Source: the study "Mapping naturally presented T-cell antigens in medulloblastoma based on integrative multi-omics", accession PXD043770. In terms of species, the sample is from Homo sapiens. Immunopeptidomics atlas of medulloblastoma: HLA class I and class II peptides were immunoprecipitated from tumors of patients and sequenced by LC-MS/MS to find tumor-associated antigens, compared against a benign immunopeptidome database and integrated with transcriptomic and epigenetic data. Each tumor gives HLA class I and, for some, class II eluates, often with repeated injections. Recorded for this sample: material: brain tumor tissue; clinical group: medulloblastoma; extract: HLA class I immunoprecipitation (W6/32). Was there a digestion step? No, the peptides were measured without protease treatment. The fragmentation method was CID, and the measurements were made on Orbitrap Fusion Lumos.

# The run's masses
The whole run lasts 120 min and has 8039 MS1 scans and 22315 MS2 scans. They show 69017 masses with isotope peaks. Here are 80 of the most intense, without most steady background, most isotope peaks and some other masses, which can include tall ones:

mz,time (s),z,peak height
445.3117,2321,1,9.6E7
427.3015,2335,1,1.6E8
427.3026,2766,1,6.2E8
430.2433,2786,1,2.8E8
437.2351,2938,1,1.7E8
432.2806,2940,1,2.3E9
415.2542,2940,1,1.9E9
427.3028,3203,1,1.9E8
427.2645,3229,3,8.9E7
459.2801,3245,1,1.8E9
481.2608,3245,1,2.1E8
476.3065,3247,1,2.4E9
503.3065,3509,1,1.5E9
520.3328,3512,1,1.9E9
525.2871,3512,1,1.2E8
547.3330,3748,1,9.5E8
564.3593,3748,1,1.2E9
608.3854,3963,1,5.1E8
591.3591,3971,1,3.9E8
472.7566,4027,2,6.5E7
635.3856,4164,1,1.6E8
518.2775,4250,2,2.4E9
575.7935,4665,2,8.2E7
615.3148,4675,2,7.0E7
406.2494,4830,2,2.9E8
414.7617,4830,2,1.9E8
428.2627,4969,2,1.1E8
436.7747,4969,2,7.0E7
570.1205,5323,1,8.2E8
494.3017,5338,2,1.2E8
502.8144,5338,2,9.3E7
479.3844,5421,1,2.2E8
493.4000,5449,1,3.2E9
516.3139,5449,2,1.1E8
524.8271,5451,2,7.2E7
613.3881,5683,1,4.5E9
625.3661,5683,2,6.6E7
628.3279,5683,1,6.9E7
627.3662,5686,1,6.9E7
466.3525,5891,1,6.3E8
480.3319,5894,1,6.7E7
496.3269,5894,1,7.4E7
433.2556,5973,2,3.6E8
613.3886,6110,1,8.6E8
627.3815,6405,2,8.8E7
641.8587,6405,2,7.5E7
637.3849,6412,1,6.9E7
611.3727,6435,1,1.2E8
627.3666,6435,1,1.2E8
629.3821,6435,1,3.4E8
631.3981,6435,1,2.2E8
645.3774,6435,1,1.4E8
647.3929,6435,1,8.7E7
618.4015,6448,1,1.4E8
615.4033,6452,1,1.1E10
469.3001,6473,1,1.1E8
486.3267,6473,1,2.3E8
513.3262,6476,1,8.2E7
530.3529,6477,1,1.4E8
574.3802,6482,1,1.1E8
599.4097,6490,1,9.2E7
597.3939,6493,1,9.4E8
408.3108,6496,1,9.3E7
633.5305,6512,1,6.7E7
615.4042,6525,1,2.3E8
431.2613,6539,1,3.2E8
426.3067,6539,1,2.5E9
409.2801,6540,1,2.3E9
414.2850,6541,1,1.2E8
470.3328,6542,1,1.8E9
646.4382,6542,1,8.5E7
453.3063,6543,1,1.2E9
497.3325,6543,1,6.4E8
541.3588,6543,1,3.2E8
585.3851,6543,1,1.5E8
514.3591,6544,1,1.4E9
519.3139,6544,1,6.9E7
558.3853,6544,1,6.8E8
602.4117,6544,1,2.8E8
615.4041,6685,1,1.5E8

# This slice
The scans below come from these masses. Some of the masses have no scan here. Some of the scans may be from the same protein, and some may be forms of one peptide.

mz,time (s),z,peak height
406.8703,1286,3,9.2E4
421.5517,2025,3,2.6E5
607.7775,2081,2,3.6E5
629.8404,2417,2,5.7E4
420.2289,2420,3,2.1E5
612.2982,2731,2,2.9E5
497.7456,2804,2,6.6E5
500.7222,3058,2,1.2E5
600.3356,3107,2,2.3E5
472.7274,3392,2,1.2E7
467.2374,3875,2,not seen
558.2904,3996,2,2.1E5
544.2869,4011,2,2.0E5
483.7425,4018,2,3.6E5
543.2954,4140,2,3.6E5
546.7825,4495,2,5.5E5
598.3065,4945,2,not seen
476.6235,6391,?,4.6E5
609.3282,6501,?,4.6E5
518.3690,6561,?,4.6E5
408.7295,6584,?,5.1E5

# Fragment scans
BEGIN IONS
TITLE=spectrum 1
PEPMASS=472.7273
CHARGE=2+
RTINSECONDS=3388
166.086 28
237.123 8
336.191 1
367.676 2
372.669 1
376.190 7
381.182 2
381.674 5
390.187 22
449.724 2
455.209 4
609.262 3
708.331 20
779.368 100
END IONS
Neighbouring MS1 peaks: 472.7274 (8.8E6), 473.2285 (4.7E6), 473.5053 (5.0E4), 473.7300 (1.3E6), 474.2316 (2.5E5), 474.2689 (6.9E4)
Interpretation: DEHINVAF 0.90
From: Fermitin family homolog 3 (FERMT3, Q86UX7)
Fragment ions:
- y1, 166.086
- y2, 237.123
- y3, 336.191
- b5, 609.262
- b6, 708.331
- b7, 779.368
- b7++, 390.187
- b7-H2O++, 381.182
- b7-NH3++, 381.674

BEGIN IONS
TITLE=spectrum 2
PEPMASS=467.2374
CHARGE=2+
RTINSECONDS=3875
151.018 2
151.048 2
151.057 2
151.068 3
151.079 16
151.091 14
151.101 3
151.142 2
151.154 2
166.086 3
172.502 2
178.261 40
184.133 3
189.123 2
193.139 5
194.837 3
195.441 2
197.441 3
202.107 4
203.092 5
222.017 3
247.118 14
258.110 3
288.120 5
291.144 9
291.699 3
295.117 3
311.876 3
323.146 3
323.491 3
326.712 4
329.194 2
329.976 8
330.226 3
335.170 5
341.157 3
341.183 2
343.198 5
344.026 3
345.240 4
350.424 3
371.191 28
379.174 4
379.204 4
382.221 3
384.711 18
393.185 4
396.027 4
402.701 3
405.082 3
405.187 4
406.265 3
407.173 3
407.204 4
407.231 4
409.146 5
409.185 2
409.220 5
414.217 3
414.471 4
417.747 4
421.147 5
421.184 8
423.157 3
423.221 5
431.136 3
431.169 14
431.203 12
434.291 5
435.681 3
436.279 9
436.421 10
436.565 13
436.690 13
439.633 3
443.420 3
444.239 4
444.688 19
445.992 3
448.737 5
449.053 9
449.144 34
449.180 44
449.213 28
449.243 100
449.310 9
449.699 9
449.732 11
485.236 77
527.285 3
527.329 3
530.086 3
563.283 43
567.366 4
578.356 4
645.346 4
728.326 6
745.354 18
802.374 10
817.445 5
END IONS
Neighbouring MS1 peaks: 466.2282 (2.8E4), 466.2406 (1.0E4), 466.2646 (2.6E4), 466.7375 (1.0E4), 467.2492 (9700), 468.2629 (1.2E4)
Interpretation: AEGLNPYGL 0.99
From: Fermitin family homolog 3 (FERMT3, Q86UX7)
Fragment ions:
- y2, 189.123
- y4, 449.243
- y5, 563.283
- b3, 258.110
- b4, 371.191
- b5, 485.236
- b7, 745.354
- b8, 802.374
- b7-NH3, 728.326
- a4, 343.198

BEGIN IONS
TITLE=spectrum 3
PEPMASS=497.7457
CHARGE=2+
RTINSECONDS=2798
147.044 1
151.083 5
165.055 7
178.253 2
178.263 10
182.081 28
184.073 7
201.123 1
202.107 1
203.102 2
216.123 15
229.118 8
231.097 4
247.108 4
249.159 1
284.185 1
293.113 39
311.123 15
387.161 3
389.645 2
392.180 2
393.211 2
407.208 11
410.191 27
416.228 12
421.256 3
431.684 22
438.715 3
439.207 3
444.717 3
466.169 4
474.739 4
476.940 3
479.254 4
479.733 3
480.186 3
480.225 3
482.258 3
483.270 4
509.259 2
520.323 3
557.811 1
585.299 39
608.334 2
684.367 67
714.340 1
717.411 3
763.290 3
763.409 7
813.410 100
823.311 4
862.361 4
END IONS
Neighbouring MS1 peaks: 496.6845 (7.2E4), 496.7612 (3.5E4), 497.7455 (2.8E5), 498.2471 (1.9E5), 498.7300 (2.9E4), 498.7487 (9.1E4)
Interpretation: DDRVVVEY 0.98
From: Nuclear cap-binding protein subunit 3 (NCBP3, Q53F19)
Fragment ions:
- y1, 182.081
- y2, 311.123
- y3, 410.191
- y4, 509.259
- y5, 608.334
- b3, 387.161
- b5, 585.299
- b6, 684.367
- b7, 813.410
- b7++, 407.208
- y2-H2O, 293.113
- y3-H2O, 392.180
- internal VE-CO, 201.123
- internal VE, 229.118

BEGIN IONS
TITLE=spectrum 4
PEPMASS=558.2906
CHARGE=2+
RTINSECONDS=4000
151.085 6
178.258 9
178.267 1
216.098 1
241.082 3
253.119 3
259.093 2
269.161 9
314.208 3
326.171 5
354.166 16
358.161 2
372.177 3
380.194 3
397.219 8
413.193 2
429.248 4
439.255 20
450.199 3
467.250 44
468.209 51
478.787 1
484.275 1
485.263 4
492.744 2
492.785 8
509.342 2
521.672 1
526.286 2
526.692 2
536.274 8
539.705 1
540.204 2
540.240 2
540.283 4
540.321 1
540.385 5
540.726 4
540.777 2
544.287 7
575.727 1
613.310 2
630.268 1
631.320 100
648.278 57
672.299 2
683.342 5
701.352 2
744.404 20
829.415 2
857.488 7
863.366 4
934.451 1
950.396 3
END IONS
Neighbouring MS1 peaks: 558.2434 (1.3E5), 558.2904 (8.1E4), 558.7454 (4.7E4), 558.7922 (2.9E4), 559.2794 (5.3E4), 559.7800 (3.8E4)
Interpretation: EEIISFQHL 0.99
From: Volume-regulated anion channel subunit LRRC8B (LRRC8B, Q6P9F7) (or a close relative)
Fragment ions:
- y2, 269.161
- y3, 397.219
- y4, 544.287
- y5, 631.320
- y6, 744.404
- y7, 857.488
- y7++, 429.248
- b2, 259.093
- b3, 372.177
- b4, 485.263
- b8++, 492.744
- y3-NH3, 380.194
- y5-H2O, 613.310
- b2-H2O, 241.082
- b3-H2O, 354.166
- b4-H2O, 467.250
- b6-H2O, 701.352
- b7-H2O, 829.415
- internal IIS, 314.208
- internal FQH, 413.193
Probably mixed in: WEQGFSQSF (2+, m/z 558.24): y2 253.119, y4 468.209, b5 648.278, y6 672.299, b7 863.366, b8 950.396

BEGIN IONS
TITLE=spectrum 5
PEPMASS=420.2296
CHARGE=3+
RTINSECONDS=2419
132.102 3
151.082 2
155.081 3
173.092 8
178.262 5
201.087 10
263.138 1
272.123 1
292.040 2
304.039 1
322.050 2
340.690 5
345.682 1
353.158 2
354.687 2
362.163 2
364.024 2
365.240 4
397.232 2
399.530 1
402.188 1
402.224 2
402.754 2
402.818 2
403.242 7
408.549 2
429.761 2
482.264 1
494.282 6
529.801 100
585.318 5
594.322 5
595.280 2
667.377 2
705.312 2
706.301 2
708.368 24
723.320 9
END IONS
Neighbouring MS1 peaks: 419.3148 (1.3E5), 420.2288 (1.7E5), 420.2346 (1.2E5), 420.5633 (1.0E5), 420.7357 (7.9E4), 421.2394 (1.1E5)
Interpretation: AEAEELRARLT 0.99
From: Myosin-9 (MYH9, P35579)
Fragment ions:
- y6++, 365.240
- y7++, 429.761
- y8++, 494.282
- y9++, 529.801
- y10++, 594.322
- b2, 201.087
- b3, 272.123
- y10-H2O++, 585.318
- a2, 173.092

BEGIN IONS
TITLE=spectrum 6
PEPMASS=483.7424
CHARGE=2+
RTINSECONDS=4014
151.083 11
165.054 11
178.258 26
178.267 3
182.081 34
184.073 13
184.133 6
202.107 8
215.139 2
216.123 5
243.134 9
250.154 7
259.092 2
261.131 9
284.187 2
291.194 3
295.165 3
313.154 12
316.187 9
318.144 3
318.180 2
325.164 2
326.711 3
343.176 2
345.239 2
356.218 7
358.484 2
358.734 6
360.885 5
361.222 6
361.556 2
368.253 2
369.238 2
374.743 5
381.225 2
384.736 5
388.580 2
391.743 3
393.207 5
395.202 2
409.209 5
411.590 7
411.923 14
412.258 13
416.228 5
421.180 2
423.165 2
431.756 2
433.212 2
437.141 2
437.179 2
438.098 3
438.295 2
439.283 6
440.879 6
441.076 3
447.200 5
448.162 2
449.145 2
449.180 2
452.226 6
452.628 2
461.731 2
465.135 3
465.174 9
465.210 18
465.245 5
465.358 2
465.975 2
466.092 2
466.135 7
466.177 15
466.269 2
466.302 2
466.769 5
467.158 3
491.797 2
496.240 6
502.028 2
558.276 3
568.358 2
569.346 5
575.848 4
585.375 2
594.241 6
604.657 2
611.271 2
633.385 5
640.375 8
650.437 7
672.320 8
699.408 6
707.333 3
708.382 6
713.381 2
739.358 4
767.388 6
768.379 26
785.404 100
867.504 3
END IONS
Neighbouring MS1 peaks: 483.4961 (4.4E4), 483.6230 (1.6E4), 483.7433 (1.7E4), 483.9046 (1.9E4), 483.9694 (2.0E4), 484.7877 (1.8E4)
Interpretation: LELDSNLY 0.99
From: Myosin-9 (MYH9, P35579)
Fragment ions:
- y1, 182.081
- y2, 295.165
- y3, 409.209
- y4, 496.240
- y5, 611.271
- b2, 243.134
- b3, 356.218
- b5, 558.276
- b6, 672.320
- b7, 785.404
- y5-NH3, 594.241
- b7-H2O, 767.388
- b7-NH3, 768.379
- a2, 215.139

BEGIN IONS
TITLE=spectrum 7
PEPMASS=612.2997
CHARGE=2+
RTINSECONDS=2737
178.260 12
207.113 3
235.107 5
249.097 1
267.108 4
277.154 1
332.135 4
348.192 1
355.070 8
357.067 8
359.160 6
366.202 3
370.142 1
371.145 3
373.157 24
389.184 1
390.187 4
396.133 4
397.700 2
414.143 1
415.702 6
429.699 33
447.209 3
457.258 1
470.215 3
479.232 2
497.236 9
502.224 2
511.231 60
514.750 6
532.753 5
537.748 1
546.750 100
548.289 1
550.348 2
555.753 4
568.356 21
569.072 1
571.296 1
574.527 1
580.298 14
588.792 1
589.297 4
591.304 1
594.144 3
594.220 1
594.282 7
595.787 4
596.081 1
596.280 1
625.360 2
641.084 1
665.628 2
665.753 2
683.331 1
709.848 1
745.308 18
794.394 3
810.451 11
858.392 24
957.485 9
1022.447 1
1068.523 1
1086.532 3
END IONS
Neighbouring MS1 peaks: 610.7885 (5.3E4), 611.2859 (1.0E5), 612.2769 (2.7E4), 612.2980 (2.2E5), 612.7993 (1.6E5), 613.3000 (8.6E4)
Interpretation: HEM(ox)PPHIYAI 0.99
From: Myosin-9 (MYH9, P35579) (or a close relative)
Fragment ions:
- y3, 366.202
- y7, 810.451
- y8, 957.485
- y9, 1086.532
- b2, 267.108
- b3, 414.143
- b6, 745.308
- b6++, 373.157
- b7, 858.392
- b7++, 429.699
- b8++, 511.231
- b9++, 546.750
- y3-H2O, 348.192
- y9-H2O, 1068.523
- b2-H2O, 249.097
- b3-H2O, 396.133
- b7-CH4SO, 794.394
- b8-H2O++, 502.224
- b9-H2O++, 537.748
- precursor-CH4SO++, 580.298
- internal YA-CO, 207.113
- internal YA, 235.107
- internal IY, 277.154

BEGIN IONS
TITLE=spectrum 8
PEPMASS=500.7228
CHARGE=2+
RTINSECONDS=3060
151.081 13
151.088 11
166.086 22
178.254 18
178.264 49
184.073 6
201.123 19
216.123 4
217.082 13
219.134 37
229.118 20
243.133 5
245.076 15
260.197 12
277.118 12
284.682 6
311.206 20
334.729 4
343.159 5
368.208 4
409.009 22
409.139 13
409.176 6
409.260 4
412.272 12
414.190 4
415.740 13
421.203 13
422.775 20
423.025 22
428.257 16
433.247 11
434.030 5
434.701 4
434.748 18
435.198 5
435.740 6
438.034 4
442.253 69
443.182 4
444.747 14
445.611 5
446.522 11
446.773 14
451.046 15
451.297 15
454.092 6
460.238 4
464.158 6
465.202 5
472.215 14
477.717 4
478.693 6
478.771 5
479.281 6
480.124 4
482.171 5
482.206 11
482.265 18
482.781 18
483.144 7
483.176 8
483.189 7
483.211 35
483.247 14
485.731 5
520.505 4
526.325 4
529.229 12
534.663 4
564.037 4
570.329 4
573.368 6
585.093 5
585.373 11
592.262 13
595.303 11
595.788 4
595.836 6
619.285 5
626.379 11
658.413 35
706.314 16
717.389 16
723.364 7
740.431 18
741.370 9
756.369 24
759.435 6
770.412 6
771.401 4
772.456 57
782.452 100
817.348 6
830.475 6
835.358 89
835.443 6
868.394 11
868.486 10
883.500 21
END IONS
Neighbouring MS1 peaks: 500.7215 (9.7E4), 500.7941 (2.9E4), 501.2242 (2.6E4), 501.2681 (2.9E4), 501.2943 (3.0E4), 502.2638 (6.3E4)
Interpretation: DEARFSEF 0.99
From: E3 ubiquitin-protein ligase ZNF598 (ZNF598, Q86UK7)
Fragment ions:
- y1, 166.086
- y4, 529.229
- y6, 756.369
- b2, 245.076
- b4, 472.215
- b5, 619.285
- b6, 706.314
- b7, 835.358
- y2-H2O, 277.118
- b7-H2O, 817.348
- b7-H2O++, 409.176
- a2, 217.082
Probably mixed in: GLIDRQVTV (2+, m/z 500.79): y2 219.134, y6 717.389, b7 782.452, y7 830.475, b8 883.500

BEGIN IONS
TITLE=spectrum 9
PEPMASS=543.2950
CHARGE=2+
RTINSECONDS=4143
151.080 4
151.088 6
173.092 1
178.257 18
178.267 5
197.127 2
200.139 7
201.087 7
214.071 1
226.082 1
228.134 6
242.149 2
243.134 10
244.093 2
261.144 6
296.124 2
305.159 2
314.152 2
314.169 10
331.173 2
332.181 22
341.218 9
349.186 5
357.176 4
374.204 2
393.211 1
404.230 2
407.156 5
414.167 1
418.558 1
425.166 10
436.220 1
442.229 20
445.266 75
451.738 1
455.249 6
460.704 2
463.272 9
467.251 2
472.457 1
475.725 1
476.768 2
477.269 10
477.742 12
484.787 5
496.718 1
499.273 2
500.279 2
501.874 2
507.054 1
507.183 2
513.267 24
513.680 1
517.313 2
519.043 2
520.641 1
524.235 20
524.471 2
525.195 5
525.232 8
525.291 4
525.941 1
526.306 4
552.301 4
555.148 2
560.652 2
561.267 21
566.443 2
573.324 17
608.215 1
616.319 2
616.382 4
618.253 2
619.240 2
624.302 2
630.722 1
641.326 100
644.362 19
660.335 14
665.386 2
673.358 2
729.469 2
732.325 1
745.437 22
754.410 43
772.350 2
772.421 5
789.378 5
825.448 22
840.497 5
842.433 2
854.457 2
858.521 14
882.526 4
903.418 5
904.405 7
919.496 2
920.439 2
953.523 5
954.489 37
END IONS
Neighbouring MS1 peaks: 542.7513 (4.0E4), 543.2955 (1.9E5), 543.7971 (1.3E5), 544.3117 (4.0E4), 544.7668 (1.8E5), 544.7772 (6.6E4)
Interpretation: AELQAQIAEL 0.99
From: Myosin-9 (MYH9, P35579)
Fragment ions:
- y2, 261.144
- y3, 332.181
- y4, 445.266
- y5, 573.324
- y6, 644.362
- y7, 772.421
- b2, 201.087
- b3, 314.169
- b4, 442.229
- b5, 513.267
- b6, 641.326
- b7, 754.410
- b8, 825.448
- b9, 954.489
- y2-H2O, 243.134
- b6-NH3, 624.302
- a2, 173.092
- internal LQ, 242.149

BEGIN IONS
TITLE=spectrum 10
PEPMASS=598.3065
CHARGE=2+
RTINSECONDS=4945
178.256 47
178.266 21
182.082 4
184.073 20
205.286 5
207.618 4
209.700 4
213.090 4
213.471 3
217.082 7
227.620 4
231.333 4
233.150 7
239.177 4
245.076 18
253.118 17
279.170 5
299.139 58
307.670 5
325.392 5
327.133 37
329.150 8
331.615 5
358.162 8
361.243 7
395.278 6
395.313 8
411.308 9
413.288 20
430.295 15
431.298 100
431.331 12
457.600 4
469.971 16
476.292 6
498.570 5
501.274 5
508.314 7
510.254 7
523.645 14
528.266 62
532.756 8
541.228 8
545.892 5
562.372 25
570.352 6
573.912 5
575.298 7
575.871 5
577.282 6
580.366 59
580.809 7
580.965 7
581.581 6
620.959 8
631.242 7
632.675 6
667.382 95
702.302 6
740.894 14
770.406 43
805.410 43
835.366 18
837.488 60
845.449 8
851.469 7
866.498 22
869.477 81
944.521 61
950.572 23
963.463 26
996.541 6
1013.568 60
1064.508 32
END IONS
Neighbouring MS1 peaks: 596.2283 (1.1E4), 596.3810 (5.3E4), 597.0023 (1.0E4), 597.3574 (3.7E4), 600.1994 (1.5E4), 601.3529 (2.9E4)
Interpretation: YYVDFFKTL 0.99
From: Transmembrane protein 128 (TMEM128, Q5BJH2)
Fragment ions:
- y2, 233.150
- y3, 361.243
- y4, 508.314
- y6, 770.406
- y7, 869.477
- b2, 327.133
- b4, 541.228
- b6, 835.366
- b7, 963.463
- b8, 1064.508
- b8++, 532.756
- y7-H2O, 851.469
- a2, 299.139
Probably mixed in: DEIGLPKIFY (2+, m/z 597.82): y1 182.082, b2 245.076, y2 329.150, b3 358.162, b5 528.266, y5 667.382, y7 837.488, b8 866.498, y8 950.572, b9 1013.568

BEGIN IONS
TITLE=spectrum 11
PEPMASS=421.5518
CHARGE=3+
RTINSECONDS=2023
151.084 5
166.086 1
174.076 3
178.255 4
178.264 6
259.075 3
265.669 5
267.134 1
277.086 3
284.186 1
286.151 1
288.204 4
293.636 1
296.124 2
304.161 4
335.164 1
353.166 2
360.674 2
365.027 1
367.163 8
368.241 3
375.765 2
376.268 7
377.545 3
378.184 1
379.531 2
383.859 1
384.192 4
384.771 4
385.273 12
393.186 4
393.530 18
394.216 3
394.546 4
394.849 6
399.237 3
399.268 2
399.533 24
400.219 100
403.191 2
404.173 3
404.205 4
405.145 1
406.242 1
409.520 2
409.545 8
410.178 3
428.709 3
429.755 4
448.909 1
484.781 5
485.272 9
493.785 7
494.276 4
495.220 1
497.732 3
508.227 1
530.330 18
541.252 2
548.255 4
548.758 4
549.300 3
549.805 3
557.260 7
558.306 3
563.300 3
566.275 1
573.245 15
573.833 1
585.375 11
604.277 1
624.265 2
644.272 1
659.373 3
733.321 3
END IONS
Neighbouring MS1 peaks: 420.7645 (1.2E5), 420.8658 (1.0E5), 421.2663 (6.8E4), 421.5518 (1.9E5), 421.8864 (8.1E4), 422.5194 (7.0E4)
Interpretation: M(ox)EQKAELERL 0.99
From: Myosin-9 (MYH9, P35579)
Fragment ions:
- y2, 288.204
- y4, 530.330
- y4++, 265.669
- y5, 659.373
- y7++, 429.755
- y8++, 493.785
- y9++, 558.306
- b2, 277.086
- b3, 405.145
- b5, 604.277
- b6, 733.321
- b6++, 367.163
- b9++, 566.275
- y3-H2O, 399.237
- y3-NH3, 400.219
- y8-H2O++, 484.781
- y8-NH3++, 485.272
- y9-H2O++, 549.300
- b2-H2O, 259.075
- b5-H2O++, 293.636
- internal ER, 286.151
- y9-H2O++ isotope, 549.805

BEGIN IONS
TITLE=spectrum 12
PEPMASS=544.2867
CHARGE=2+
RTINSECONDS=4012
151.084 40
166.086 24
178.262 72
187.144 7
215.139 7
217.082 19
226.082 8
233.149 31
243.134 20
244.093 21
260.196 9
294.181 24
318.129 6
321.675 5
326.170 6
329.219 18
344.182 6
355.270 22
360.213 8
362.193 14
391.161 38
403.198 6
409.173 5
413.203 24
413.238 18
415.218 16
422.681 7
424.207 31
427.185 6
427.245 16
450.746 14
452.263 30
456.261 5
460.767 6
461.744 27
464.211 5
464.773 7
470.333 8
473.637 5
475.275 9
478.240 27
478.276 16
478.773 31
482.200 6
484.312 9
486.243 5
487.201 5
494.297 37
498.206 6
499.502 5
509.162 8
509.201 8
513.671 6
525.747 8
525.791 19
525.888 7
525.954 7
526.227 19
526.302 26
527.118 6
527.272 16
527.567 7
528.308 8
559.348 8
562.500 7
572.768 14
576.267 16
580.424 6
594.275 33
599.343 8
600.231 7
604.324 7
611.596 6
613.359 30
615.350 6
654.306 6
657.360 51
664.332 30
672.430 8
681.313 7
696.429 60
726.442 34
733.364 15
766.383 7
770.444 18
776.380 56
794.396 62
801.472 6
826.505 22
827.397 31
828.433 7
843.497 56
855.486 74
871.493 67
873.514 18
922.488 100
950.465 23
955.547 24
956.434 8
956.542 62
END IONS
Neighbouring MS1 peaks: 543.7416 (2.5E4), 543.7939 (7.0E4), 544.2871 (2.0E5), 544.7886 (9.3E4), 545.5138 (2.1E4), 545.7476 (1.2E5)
Interpretation: SETLYSLKF 0.99
From: Kinesin-like protein KIFC3 (KIFC3, Q9BVG8)
Fragment ions:
- y1, 166.086
- y2, 294.181
- y4, 494.297
- y5, 657.360
- y6, 770.444
- y7, 871.493
- b2, 217.082
- b3, 318.129
- b5, 594.275
- b6, 681.313
- b7, 794.396
- b8, 922.488
- b8++, 461.744
- y7-H2O++, 427.245
- b4-H2O, 413.203
- b5-H2O, 576.267
- b7-H2O, 776.380
- internal ETL-H2O, 326.170
- internal SLK, 329.219
- internal ETL, 344.182
Probably mixed in: NEFPEPIKL (2+, m/z 543.80): b2 244.093, y2 260.196, b3 391.161, y4 470.333, y6 696.429, b7 827.397, y7 843.497

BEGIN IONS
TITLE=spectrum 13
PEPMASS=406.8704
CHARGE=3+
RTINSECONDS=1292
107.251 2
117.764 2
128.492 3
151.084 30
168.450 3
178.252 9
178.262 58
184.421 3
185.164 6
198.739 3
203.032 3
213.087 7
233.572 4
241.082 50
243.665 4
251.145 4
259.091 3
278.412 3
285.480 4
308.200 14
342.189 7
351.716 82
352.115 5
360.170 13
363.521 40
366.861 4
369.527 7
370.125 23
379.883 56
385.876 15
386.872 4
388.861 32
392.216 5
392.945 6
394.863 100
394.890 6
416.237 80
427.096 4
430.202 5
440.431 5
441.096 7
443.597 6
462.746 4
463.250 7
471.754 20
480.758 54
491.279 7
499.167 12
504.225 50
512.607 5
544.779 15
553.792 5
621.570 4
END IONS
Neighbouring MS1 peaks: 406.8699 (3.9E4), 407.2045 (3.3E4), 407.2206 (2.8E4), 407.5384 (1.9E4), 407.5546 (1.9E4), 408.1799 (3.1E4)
Interpretation: EEEESARQKL 0.90
From: Myosin-9 (MYH9, P35579)
Fragment ions:
- y5++, 308.200
- y6++, 351.716
- y7++, 416.237
- y8++, 480.758
- b2, 259.091
- y8-H2O++, 471.754
- b2-H2O, 241.082
- b3-H2O, 370.125
- b4-H2O, 499.167

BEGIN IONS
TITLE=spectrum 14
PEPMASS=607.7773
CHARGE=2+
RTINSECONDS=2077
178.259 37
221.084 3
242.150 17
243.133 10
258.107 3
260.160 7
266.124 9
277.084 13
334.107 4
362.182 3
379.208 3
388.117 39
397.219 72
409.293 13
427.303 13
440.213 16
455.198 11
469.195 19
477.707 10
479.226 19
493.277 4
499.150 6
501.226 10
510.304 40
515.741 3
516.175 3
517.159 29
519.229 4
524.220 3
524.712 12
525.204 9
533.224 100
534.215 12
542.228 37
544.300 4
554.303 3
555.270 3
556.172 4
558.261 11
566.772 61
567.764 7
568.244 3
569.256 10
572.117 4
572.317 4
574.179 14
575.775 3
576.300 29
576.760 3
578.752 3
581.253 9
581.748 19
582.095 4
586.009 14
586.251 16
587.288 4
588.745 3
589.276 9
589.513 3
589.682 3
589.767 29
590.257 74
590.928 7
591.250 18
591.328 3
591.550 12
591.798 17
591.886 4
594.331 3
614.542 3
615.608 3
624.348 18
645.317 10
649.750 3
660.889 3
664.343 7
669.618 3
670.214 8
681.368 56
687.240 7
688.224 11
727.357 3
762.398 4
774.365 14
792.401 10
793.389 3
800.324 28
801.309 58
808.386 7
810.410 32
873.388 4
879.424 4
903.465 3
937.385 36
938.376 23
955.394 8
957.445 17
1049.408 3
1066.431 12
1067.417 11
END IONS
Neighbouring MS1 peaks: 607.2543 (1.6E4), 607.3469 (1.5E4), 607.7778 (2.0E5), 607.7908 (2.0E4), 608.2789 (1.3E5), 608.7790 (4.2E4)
Interpretation: QEM(ox)EGNLHQL 0.99
From: Prickle-like protein 2 (PRICKLE2, Q7Z3G6)
Fragment ions:
- y2, 260.160
- y3, 397.219
- y4, 510.304
- y5, 624.348
- y6, 681.368
- y7, 810.410
- y8, 957.445
- y8++, 479.226
- b2, 258.107
- b8, 955.394
- b9++, 542.228
- y2-H2O, 242.150
- y2-NH3, 243.133
- y3-H2O, 379.208
- y4-NH3, 493.277
- y6-NH3, 664.343
- y7-H2O, 792.401
- y7-NH3, 793.389
- b3-NH3, 388.117
- b4-H2O, 516.175
- b4-NH3, 517.159
- b5-NH3, 574.179
- b6-H2O, 687.240
- b6-NH3, 688.224
- b7-H2O, 800.324
- b7-NH3, 801.309
- b8-H2O, 937.385
- b8-H2O++, 469.195
- b9-NH3, 1066.431
- b9-H2O++, 533.224
- precursor-CH4SO++, 575.775
- internal HQ, 266.124
- internal EM(ox), 277.084
- internal M(ox)EG, 334.107

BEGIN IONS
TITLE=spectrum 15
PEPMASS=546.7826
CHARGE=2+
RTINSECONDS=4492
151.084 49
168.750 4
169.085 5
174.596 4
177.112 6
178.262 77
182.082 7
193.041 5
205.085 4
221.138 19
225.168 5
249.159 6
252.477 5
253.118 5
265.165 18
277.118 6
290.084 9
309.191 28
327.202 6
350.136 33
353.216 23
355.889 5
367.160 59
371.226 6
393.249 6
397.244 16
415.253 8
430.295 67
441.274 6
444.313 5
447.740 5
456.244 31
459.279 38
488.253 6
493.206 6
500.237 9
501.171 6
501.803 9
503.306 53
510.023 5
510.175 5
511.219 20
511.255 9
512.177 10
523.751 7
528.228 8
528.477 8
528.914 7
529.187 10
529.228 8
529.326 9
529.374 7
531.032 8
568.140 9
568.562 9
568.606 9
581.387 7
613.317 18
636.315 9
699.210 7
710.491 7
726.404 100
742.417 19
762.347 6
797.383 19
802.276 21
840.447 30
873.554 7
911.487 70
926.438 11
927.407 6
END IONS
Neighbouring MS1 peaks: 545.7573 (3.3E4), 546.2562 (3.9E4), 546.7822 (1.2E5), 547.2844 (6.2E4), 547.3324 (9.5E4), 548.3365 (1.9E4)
Interpretation: QELELLNAY 0.99
From: Serine/threonine-protein kinase TAO1 (TAOK1, Q7L7X3)
Fragment ions:
- y1, 182.082
- y2, 253.118
- y3, 367.160
- b4, 500.237
- b5, 613.317
- b6, 726.404
- b7, 840.447
- b8, 911.487
- y3-NH3, 350.136

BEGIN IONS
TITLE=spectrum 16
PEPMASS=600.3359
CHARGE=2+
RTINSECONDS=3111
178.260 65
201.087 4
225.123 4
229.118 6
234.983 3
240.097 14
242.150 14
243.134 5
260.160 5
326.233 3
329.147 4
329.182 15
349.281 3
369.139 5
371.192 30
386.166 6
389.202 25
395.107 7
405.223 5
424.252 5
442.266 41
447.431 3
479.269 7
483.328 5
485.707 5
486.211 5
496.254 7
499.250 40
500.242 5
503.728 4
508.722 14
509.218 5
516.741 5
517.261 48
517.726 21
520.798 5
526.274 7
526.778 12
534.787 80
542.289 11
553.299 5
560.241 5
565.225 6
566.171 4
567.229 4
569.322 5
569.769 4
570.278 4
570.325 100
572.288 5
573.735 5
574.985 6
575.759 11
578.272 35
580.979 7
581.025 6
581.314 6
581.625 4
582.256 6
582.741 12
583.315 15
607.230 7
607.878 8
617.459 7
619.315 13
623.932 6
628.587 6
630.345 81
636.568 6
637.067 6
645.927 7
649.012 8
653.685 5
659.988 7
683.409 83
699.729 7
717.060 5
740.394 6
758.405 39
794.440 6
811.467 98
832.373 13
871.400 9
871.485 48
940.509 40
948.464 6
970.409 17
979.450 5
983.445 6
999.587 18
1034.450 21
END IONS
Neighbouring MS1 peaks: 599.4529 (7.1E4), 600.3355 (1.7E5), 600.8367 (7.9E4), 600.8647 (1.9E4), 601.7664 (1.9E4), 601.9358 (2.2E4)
Interpretation: AEKLQLQEQL 0.99
From: Myosin-9 (MYH9, P35579)
Fragment ions:
- y2, 260.160
- y3, 389.202
- y4, 517.261
- y5, 630.345
- y6, 758.405
- y7, 871.485
- y8, 999.587
- b2, 201.087
- b3, 329.182
- b4, 442.266
- b5, 570.325
- b6, 683.409
- b7, 811.467
- b8, 940.509
- b9++, 534.787
- y2-H2O, 242.150
- y2-NH3, 243.134
- y3-H2O, 371.192
- y4-H2O, 499.250
- y6-H2O, 740.394
- b4-H2O, 424.252
- b5-NH3, 553.299
- b7-NH3, 794.440
- b9-NH3++, 526.274
- internal QEQ, 386.166
- internal KLQL, 483.328

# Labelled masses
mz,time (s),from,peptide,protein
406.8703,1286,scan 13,EEEESARQKL,MYH9
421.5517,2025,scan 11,M(ox)EQKAELERL,MYH9
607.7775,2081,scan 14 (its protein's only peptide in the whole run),QEM(ox)EGNLHQL,PRICKLE2 (rests on one peptide)
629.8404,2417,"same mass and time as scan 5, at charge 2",AEAEELRARLT,MYH9
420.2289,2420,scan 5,AEAEELRARLT,MYH9
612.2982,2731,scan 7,HEM(ox)PPHIYAI,MYH9 (or a close relative)
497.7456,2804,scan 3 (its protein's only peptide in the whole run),DDRVVVEY,NCBP3 (rests on one peptide)
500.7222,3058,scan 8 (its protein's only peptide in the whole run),DEARFSEF,ZNF598 (rests on one peptide)
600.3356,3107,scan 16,AEKLQLQEQL,MYH9
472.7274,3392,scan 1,DEHINVAF,FERMT3
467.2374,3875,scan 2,AEGLNPYGL,FERMT3
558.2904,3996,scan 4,EEIISFQHL,LRRC8B (or a close relative)
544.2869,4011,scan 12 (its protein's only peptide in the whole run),SETLYSLKF,KIFC3 (rests on one peptide)
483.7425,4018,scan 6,LELDSNLY,MYH9
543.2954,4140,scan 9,AELQAQIAEL,MYH9
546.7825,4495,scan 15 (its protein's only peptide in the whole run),QELELLNAY,TAOK1 (rests on one peptide)
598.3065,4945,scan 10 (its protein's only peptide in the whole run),YYVDFFKTL,TMEM128 (rests on one peptide)
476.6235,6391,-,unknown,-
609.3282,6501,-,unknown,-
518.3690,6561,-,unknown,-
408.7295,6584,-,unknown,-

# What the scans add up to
- Scans 1 and 2: 2 peptides of Fermitin family homolog 3 (FERMT3, Q86UX7). These scans cover residues 498-506 and 614-621 of its 667 residues.
- Scans 5, 6, 7, 9, 11, 13 and 16: 7 peptides of Myosin-9 (MYH9, P35579). These scans cover residues 144-153, 747-754, 880-889, 897-907, 953-962, 1065-1074 and 1489-1498 of its 1960 residues. 1 of the peptides could also come from a close relative.